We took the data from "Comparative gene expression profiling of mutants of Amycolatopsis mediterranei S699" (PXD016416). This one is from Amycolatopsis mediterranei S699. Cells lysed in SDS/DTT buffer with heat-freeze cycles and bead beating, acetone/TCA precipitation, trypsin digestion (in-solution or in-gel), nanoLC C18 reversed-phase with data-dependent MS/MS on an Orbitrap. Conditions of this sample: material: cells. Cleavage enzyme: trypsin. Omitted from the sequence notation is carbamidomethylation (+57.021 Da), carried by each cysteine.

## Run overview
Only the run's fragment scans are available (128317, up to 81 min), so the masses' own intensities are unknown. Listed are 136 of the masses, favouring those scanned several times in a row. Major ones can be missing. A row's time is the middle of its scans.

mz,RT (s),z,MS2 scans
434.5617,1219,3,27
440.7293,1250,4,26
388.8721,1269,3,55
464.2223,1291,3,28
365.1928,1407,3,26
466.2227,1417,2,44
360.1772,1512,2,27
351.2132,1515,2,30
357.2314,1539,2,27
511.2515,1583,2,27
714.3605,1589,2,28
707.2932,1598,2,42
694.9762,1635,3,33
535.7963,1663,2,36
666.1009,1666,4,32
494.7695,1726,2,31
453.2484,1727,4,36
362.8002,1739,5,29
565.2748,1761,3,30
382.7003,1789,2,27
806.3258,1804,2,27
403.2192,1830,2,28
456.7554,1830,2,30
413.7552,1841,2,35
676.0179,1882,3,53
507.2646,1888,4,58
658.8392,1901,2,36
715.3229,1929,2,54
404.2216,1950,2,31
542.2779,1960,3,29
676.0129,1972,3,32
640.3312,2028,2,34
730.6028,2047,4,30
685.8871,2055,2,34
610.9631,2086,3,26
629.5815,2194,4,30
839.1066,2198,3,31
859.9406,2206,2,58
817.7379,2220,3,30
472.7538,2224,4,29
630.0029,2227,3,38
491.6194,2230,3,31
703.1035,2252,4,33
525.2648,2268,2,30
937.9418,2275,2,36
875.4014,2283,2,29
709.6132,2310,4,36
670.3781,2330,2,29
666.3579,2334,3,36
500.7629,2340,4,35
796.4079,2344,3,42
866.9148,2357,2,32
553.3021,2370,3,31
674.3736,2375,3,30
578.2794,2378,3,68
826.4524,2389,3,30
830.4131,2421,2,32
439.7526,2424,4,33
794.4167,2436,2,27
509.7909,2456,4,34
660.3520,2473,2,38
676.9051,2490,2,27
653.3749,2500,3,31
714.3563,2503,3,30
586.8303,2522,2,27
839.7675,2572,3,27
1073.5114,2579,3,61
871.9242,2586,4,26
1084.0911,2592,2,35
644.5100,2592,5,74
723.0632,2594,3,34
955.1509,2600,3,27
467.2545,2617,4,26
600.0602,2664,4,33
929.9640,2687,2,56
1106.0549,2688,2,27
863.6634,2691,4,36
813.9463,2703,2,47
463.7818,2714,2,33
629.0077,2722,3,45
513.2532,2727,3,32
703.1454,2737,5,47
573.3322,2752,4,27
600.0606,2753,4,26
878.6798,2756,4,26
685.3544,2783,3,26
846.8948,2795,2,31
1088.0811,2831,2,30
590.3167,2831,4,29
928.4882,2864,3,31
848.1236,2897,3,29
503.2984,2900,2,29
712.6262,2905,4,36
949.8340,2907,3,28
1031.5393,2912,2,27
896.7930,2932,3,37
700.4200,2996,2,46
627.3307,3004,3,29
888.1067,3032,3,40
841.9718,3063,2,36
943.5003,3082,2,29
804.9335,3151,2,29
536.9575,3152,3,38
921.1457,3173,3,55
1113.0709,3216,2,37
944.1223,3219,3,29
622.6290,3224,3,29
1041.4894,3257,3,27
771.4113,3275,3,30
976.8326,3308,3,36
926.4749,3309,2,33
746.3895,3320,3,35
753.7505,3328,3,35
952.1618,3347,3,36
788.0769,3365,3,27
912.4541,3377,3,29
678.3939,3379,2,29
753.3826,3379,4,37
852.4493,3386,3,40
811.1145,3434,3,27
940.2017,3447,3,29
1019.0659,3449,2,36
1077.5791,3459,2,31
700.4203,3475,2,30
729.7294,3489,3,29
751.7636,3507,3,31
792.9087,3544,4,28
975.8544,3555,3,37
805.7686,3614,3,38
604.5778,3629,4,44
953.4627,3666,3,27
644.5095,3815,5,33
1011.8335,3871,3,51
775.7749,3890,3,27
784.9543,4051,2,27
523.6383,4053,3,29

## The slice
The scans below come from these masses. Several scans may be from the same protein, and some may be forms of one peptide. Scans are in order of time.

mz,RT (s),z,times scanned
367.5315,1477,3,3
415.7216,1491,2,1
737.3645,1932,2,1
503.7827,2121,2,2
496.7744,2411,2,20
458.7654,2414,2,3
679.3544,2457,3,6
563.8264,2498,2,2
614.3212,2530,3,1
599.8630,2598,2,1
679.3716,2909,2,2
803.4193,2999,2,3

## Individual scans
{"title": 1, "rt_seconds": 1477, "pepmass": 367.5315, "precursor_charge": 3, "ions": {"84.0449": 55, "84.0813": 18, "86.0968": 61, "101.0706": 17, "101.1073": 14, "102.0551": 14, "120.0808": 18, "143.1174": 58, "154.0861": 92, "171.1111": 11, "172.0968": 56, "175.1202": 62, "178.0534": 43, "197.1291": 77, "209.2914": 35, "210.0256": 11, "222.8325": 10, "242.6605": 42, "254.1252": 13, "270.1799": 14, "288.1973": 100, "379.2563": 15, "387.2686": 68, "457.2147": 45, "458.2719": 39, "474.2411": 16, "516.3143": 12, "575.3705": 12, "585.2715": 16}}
Peak assignments:
175.1202: y1 +R
288.1973: y2 +L
387.2686: y3 +V
516.3143: y4 +E
457.2147: b4
585.2715: b5 +Q
254.1252: b2-NH3
84.0449: immonium E-H2O
86.0968: immonium L/I
101.0706: immonium Q
102.0551: immonium E
Peptide matches:
#1 NRADQEVLR (confident, 99%)
Source protein: Methionine synthase (metH, A0A9R0UAI1)

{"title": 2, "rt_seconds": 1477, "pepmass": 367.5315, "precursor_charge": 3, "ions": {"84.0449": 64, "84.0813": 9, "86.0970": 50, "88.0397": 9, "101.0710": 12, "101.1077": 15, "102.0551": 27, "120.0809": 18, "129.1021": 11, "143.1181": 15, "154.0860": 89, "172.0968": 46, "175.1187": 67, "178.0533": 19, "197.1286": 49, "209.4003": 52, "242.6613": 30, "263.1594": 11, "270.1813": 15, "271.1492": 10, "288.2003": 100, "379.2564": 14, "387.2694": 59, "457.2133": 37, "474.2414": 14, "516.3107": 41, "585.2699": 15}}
The same precursor as scan 1 and at about the same time. Shared peaks include that scan's b4, b5, y1, y2, y3 and y4.
Peak assignments:
175.1187: y1 +R
288.2003: y2 +L
387.2694: y3 +V
516.3107: y4 +E
271.1492: b2 +NR
457.2133: b4 +AD
585.2699: b5 +Q
84.0449: immonium E-H2O
86.0970: immonium L/I
88.0397: immonium D
101.0710: immonium Q
102.0551: immonium E
Peptide matches:
#1 NRADQEVLR (confident, 99%)
Source protein: Methionine synthase (metH, A0A9R0UAI1)

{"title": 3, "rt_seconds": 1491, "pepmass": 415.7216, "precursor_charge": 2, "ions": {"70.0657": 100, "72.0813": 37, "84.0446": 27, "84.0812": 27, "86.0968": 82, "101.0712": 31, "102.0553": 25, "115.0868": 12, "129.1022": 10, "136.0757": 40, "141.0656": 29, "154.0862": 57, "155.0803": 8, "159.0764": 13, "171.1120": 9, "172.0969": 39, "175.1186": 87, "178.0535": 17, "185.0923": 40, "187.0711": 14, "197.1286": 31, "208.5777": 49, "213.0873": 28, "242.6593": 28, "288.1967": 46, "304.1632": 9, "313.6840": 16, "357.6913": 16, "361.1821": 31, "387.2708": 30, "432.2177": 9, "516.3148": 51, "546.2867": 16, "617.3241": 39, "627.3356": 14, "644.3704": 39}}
Compared with scan 1, this peptide measures about 270.14 Da lighter. Recurring here: that scan's y1, y3 and y4. Shifted by that mass: that scan's b4 to 187.0711 (b2 here).
Peak assignments:
175.1186: y1 +R
387.2708: y3 +VL
516.3148: y4 +E
644.3704: y5 +Q
187.0711: b2 +AD
313.6840: y5-H2O++
159.0764: a2
72.0813: immonium V
84.0446: immonium E-H2O
86.0968: immonium L/I
101.0712: immonium Q
102.0553: immonium E
Peptide matches:
#1 ADQEVLR (leaning, 80%)
Source protein: Methionine synthase (metH, A0A9R0UAI1), if the peptide is right

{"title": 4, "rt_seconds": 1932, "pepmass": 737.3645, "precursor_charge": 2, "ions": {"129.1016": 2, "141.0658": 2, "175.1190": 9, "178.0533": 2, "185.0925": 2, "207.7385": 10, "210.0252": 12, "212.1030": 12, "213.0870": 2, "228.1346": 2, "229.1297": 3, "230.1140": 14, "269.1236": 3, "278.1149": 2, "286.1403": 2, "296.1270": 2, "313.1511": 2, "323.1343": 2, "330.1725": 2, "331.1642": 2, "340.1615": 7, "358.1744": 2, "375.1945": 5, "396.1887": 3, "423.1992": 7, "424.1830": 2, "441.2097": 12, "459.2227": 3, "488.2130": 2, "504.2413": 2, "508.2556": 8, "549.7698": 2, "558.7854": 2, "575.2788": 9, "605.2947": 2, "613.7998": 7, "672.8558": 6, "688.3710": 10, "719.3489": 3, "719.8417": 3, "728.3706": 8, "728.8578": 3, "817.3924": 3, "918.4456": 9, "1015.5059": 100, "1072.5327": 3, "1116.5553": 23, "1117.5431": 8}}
Peak assignments:
175.1190: y1 +R
375.1945: y3 +AE
504.2413: y4 +E
575.2788: y5 +A
688.3710: y6 +L
817.3924: y7 +E
918.4456: y8 +T
1015.5059: y9 +P
508.2556: y9++
1116.5553: y10 +T
558.7854: y10++
230.1140: b3 +AGT
358.1744: b4 +Q
459.2227: b5 +T
549.7698: y10-H2O++
613.7998: y11-H2O++
212.1030: b3-H2O
340.1615: b4-H2O
441.2097: b5-H2O
728.3706: precursor-H2O++
728.8578: precursor-NH3++
313.1511: TQT-H2O internal
331.1642: TQT internal
Peptide matches:
#1 AGTQTPTELAEAER (confident, 99%)
Source protein: MarR family transcriptional regulator (RAM_09900, A0A9R0U7F8)

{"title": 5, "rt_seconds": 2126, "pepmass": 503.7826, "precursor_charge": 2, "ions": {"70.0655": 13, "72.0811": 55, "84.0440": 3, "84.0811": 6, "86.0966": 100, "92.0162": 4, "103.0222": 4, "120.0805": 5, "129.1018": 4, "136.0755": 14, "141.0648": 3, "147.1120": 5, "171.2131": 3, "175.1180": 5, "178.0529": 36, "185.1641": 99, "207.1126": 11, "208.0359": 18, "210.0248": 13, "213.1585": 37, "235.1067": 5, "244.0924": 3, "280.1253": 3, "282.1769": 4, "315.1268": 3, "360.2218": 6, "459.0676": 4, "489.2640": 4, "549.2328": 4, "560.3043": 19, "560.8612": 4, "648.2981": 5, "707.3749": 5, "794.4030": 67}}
Peak assignments:
147.1120: y1 +K
360.2218: y3 +NV
489.2640: y4 +E
560.3043: y5 +A
707.3749: y6 +F
794.4030: y7 +S
213.1585: b2 +LV
129.1018: y1-H2O
282.1769: b3-H2O
185.1641: a2
207.1126: SF-CO internal
235.1067: SF internal
244.0924: EN internal
315.1268: AEN internal
72.0811: immonium V
84.0440: immonium E-H2O
84.0811: immonium K-NH3
86.0966: immonium L/I
120.0805: immonium F
Peptide matches:
#1 LVSFAENVK (confident, 99%)
Source protein: Methionine synthase (metH, A0A9R0UAI1)

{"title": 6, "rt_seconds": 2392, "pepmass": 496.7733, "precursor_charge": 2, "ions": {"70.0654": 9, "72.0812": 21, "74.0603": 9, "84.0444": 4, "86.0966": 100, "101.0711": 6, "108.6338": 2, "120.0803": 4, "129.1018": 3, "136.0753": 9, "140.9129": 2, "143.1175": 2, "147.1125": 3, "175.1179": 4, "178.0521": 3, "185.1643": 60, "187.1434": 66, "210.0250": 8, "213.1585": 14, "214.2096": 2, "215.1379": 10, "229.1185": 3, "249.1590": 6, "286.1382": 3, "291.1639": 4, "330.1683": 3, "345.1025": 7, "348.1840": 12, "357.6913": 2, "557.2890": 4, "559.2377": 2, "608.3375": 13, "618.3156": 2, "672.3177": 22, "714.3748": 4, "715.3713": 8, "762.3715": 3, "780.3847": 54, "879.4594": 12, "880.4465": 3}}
Peak assignments:
147.1125: y1 +K
291.1639: y3 +SG
348.1840: y4 +G
608.3375: y6 +LF
780.3847: y8 +GD
879.4594: y9 +V
213.1585: b2 +IV
129.1018: y1-H2O
762.3715: y8-H2O
185.1643: a2
229.1185: DL internal
286.1382: GDL internal
72.0812: immonium V
86.0966: immonium L/I
120.0803: immonium F
Peptide matches:
#1 IVGDLFGSGK (confident, 99%)
Source protein: Methionine synthase (metH, A0A9R0UAI1)

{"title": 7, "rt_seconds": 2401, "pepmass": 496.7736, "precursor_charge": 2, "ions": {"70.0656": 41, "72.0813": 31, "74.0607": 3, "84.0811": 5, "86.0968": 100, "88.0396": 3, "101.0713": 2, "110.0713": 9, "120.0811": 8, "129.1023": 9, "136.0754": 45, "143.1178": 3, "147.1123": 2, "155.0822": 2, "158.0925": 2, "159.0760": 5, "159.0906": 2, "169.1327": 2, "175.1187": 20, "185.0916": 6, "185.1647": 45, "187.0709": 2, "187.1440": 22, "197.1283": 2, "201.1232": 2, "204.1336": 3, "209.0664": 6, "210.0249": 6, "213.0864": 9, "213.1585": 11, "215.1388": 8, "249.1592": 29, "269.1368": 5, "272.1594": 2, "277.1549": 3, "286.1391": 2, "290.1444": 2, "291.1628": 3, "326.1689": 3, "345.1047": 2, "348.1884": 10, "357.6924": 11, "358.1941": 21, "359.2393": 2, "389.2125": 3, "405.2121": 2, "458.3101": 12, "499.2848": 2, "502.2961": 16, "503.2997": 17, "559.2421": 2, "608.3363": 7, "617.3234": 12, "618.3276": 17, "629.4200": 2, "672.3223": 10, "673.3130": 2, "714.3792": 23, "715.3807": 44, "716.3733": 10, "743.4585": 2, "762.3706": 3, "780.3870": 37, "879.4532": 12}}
Same precursor as scan 6 and at about the same time. The peaks in common include that scan's b2, y1, y3, y4, y6, y8 and y9.
Peak assignments:
147.1123: y1 +K
204.1336: y2 +G
291.1628: y3 +S
348.1884: y4 +G
608.3363: y6 +LF
780.3870: y8 +GD
879.4532: y9 +V
213.1585: b2 +IV
129.1023: y1-H2O
762.3706: y8-H2O
185.1647: a2
286.1391: GDL internal
405.2121: LFGS internal
72.0813: immonium V
84.0811: immonium K-NH3
86.0968: immonium L/I
88.0396: immonium D
120.0811: immonium F
Peptide matches:
#1 IVGDLFGSGK (confident, 99%)
Source protein: Methionine synthase (metH, A0A9R0UAI1)
Apparently also in the isolation window: YLPDLVDR (2+, m/z 495.77): y1 175.1187, b2 277.1549, y2 290.1444, y3 389.2125, y4 502.2961, y5 617.3234, y6 714.3792

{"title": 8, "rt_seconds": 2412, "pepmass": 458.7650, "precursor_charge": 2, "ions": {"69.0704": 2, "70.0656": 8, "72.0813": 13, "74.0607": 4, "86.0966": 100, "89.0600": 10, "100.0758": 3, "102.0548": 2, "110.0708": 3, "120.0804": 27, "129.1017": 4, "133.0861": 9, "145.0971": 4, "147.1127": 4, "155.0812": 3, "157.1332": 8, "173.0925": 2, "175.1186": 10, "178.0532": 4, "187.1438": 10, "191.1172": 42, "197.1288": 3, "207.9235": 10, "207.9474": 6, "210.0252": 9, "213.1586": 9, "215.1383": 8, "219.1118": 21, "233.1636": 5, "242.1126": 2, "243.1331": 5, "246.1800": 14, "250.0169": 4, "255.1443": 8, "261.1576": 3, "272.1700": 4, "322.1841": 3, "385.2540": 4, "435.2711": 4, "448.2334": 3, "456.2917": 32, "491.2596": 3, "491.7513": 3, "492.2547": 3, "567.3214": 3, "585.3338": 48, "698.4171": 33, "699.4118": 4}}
Peak assignments:
175.1186: y1 +R
272.1700: y2 +P
385.2540: y3 +L
456.2917: y4 +A
585.3338: y5 +E
698.4171: y6 +I
219.1118: b2 +AF
255.1443: y2-NH3
567.3214: y5-H2O
191.1172: a2
215.1383: IE-CO internal
233.1636: FI-CO internal
243.1331: IE internal
261.1576: FI internal
70.0656: immonium P
86.0966: immonium L/I
102.0548: immonium E
120.0804: immonium F
Peptide matches:
#1 AFIEALPR (confident, 99%)
Source protein: Methionine synthase (metH, A0A9R0UAI1)

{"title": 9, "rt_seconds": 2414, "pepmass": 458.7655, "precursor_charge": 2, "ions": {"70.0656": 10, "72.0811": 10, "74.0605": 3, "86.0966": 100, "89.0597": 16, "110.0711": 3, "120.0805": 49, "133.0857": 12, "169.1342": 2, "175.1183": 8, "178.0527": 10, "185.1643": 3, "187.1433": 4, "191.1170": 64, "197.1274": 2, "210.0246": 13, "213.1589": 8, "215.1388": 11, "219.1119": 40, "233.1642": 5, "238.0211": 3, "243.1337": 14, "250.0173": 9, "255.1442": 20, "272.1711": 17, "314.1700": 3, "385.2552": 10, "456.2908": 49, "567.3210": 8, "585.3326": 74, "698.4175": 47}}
Same precursor as scan 8 and at about the same time. The peaks in common include that scan's b2, y1, y2, y3, y4, y5 and y6.
Peak assignments:
175.1183: y1 +R
272.1711: y2 +P
385.2552: y3 +L
456.2908: y4 +A
585.3326: y5 +E
698.4175: y6 +I
219.1119: b2 +AF
255.1442: y2-NH3
567.3210: y5-H2O
191.1170: a2
215.1388: IE-CO internal
243.1337: IE internal
314.1700: IEA internal
70.0656: immonium P
86.0966: immonium L/I
120.0805: immonium F
Peptide matches:
#1 AFIEALPR (confident, 99%)
Source protein: Methionine synthase (metH, A0A9R0UAI1)

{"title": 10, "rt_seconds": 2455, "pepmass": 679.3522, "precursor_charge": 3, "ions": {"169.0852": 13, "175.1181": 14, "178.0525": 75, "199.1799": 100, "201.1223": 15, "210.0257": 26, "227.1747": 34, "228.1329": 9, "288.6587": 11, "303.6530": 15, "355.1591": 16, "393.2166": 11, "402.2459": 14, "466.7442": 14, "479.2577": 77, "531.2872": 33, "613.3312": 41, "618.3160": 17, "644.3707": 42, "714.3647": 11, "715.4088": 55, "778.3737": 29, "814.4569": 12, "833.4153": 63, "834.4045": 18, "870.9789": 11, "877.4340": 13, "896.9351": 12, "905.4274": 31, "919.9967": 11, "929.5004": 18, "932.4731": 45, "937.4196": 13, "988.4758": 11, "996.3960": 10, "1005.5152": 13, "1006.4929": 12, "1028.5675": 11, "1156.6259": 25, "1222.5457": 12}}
Peak assignments:
175.1181: y1 +R
402.2459: y3 +QV
531.2872: y4 +E
644.3707: y5 +L
715.4088: y6 +A
929.5004: y8 +DV
1028.5675: y9 +V
1156.6259: y11 +GA
905.4274: y17++
227.1747: b2 +LI
199.1799: a2
228.1329: QV internal
Peptide matches:
#1 LIESGDHQGAVDVALEQVR (confident, 99%)
Source protein: Methionine synthase (metH, A0A9R0UAI1)
Apparently also in the isolation window: HVEIPEQVVQVNGDVM(ox)VK (3+, m/z 679.35): y3 393.2166, b4 479.2577, y7 778.3737, b7 833.4153, b8 932.4731

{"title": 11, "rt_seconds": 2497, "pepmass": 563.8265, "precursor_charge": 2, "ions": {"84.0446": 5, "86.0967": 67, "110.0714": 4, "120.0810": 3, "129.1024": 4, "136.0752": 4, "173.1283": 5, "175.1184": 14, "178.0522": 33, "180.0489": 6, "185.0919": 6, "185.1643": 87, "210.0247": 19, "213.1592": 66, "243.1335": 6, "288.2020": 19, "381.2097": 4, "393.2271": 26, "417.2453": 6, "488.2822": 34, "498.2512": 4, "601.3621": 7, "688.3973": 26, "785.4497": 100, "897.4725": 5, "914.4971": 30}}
Peak assignments:
175.1184: y1 +R
288.2020: y2 +L
417.2453: y3 +E
488.2822: y4 +A
601.3621: y5 +I
688.3973: y6 +S
785.4497: y7 +P
393.2271: y7++
914.4971: y8 +E
213.1592: b2 +VL
897.4725: y8-NH3
185.1643: a2
185.0919: PS internal
243.1335: LE internal
498.2512: PSIAE internal
84.0446: immonium E-H2O
86.0967: immonium L/I
Peptide matches:
#1 VLEPSIAELR (confident, 99%)
Source protein: Methionine synthase (metH, A0A9R0UAI1)

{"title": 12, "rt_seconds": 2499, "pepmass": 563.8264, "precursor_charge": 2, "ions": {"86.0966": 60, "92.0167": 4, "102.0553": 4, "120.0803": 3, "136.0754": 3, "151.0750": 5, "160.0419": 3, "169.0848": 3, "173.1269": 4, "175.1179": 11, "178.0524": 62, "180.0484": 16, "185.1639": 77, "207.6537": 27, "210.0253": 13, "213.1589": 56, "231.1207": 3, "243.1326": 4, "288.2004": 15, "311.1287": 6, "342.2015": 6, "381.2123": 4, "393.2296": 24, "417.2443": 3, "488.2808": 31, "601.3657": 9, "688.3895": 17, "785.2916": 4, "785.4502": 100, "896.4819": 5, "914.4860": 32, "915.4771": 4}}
The same precursor as scan 11 and at about the same time. The peaks in common include that scan's y2, y3, y4, y5, y6, y7, y7++ and y8.
Peak assignments:
175.1179: y1 +R
288.2004: y2 +L
417.2443: y3 +E
488.2808: y4 +A
601.3657: y5 +I
688.3895: y6 +S
785.4502: y7 +P
393.2296: y7++
914.4860: y8 +E
213.1589: b2 +VL
342.2015: b3 +E
896.4819: y8-H2O
185.1639: a2
243.1326: LE internal
86.0966: immonium L/I
102.0553: immonium E
Peptide matches:
#1 VLEPSIAELR (confident, 99%)
Source protein: Methionine synthase (metH, A0A9R0UAI1)

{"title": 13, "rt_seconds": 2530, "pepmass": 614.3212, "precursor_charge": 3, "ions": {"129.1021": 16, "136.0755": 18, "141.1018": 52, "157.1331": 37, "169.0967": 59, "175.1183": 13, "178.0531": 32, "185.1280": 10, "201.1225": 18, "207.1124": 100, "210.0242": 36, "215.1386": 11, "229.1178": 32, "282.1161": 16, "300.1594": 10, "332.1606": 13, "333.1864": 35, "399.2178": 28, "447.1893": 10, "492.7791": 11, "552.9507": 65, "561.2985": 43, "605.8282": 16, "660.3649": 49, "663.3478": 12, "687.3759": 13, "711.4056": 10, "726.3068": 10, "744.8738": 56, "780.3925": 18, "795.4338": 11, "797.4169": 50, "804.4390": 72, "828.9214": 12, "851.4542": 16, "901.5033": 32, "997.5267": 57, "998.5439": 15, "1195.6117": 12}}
Peak assignments:
175.1183: y1 +R
333.1864: y3 +AS
561.2985: y5 +LD
660.3649: y6 +V
797.4169: y7 +H
399.2178: y7++
605.8282: y11++
663.3478: y12++ +D
744.8738: y13++ +Y
780.3925: y14++ +A
828.9214: y15++ +P
552.9507: y15+++
185.1280: b2 +IA
157.1331: a2
141.1018: AP-CO internal
169.0967: AP internal
201.1225: VT internal
229.1178: LD internal
332.1606: PAY internal
447.1893: PAYD internal
136.0755: immonium Y
Peptide matches:
#1 IAPAYDNVTVHVLDASR (confident, 99%)
Source protein: Methionine synthase (metH, A0A9R0UAI1)

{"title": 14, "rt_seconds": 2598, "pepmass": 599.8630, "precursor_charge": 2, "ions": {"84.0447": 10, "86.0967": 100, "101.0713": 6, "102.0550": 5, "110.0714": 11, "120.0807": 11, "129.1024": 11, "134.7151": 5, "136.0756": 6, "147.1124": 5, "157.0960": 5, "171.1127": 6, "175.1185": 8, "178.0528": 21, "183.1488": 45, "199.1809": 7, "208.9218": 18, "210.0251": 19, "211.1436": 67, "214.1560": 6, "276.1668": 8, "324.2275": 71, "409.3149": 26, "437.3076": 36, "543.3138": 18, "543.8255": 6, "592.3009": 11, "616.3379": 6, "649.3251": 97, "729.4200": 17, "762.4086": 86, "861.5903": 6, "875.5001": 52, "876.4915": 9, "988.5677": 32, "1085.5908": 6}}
Peak assignments:
175.1185: y1 +R
592.3009: y6
649.3251: y7 +G
762.4086: y8 +I
875.5001: y9 +L
988.5677: y10 +L
543.3138: y11++ +P
211.1436: b2 +LP
324.2275: b3 +L
437.3076: b4 +L
183.1488: a2
409.3149: a4
171.1127: IG internal
86.0967: immonium L/I
Peptide matches:
#1 LPLLIGGATTSR (confident, 99%)
Source protein: Methionine synthase (metH, A0A9R0UAI1)

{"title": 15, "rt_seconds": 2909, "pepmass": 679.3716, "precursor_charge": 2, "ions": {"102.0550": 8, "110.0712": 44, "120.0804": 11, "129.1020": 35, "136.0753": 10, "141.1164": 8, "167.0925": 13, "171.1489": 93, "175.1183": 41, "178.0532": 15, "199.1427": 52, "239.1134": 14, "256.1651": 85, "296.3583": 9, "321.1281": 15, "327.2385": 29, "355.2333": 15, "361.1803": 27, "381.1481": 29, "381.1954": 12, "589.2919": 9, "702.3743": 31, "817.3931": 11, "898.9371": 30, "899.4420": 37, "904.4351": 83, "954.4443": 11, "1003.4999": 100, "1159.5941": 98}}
Peak assignments:
175.1183: y1 +R
361.1803: y3 +AD
589.2919: y5 +LD
702.3743: y6 +L
817.3931: y7 +D
904.4351: y8 +S
1003.4999: y9 +V
1159.5941: y11 +GV
199.1427: b2 +VV
256.1651: b3 +G
355.2333: b4 +V
171.1489: a2
327.2385: a4
Peptide matches:
#1 VVGVVSDLLDADR (confident, 99%)
Source protein: Methionine synthase (metH, A0A9R0UAI1)

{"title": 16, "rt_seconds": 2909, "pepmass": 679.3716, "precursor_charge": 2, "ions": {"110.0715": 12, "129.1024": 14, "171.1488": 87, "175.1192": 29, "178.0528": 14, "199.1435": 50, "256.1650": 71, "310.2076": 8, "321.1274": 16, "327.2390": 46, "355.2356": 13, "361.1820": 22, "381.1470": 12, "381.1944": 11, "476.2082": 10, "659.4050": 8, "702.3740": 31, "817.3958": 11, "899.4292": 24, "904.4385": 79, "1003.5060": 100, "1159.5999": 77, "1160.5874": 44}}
The same precursor as scan 15 and at about the same time. The peaks in common include that scan's b4, y1, y3, y6, y7, y8, y9 and y11.
Peak assignments:
175.1192: y1 +R
361.1820: y3 +AD
476.2082: y4 +D
702.3740: y6 +LL
817.3958: y7 +D
904.4385: y8 +S
1003.5060: y9 +V
1159.5999: y11 +GV
199.1435: b2 +VV
256.1650: b3 +G
355.2356: b4 +V
171.1488: a2
327.2390: a4
Peptide matches:
#1 VVGVVSDLLDADR (confident, 99%)
Source protein: Methionine synthase (metH, A0A9R0UAI1)

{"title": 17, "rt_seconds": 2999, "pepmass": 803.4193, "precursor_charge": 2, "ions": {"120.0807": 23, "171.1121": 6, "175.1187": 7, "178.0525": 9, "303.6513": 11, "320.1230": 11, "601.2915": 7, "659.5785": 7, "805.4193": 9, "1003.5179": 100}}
Peak assignments:
175.1187: y1 +R
805.4193: y7
1003.5179: y9 +PT
171.1121: b2 +VA
320.1230: FDG internal
120.0807: immonium F
Peptide matches:
#1 VAFDGLPTPEFTGVR (fairly confident, 90%)
Source protein: Methionine synthase (metH, A0A9R0UAI1)

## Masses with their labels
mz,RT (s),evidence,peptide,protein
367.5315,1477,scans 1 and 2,NRADQEVLR,metH
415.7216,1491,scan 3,ADQEVLR (uncertain),"metH, if the peptide is right"
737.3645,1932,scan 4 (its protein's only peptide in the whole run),AGTQTPTELAEAER,MarR family transcriptional regulator (A0A9R0U7F8) (rests on one peptide)
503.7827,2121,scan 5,LVSFAENVK,metH
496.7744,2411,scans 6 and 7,IVGDLFGSGK,metH
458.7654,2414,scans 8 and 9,AFIEALPR,metH
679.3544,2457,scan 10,LIESGDHQGAVDVALEQVR,metH
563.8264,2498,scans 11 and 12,VLEPSIAELR,metH
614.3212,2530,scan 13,IAPAYDNVTVHVLDASR,metH
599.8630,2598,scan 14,LPLLIGGATTSR,metH
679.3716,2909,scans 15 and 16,VVGVVSDLLDADR,metH
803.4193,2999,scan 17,VAFDGLPTPEFTGVR,metH

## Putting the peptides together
- Scans 1, 2, 5, 6, 7, 8, 9, 10, 11, 12, 13, 14, 15, 16 and 17: 10 peptides of Methionine synthase (metH, A0A9R0UAI1). These scans cover residues 367-385, 534-541, 624-632, 693-702, 827-838, 845-874, 882-890 and 914-938 of its 1209 residues. Scan 3 may belong here too.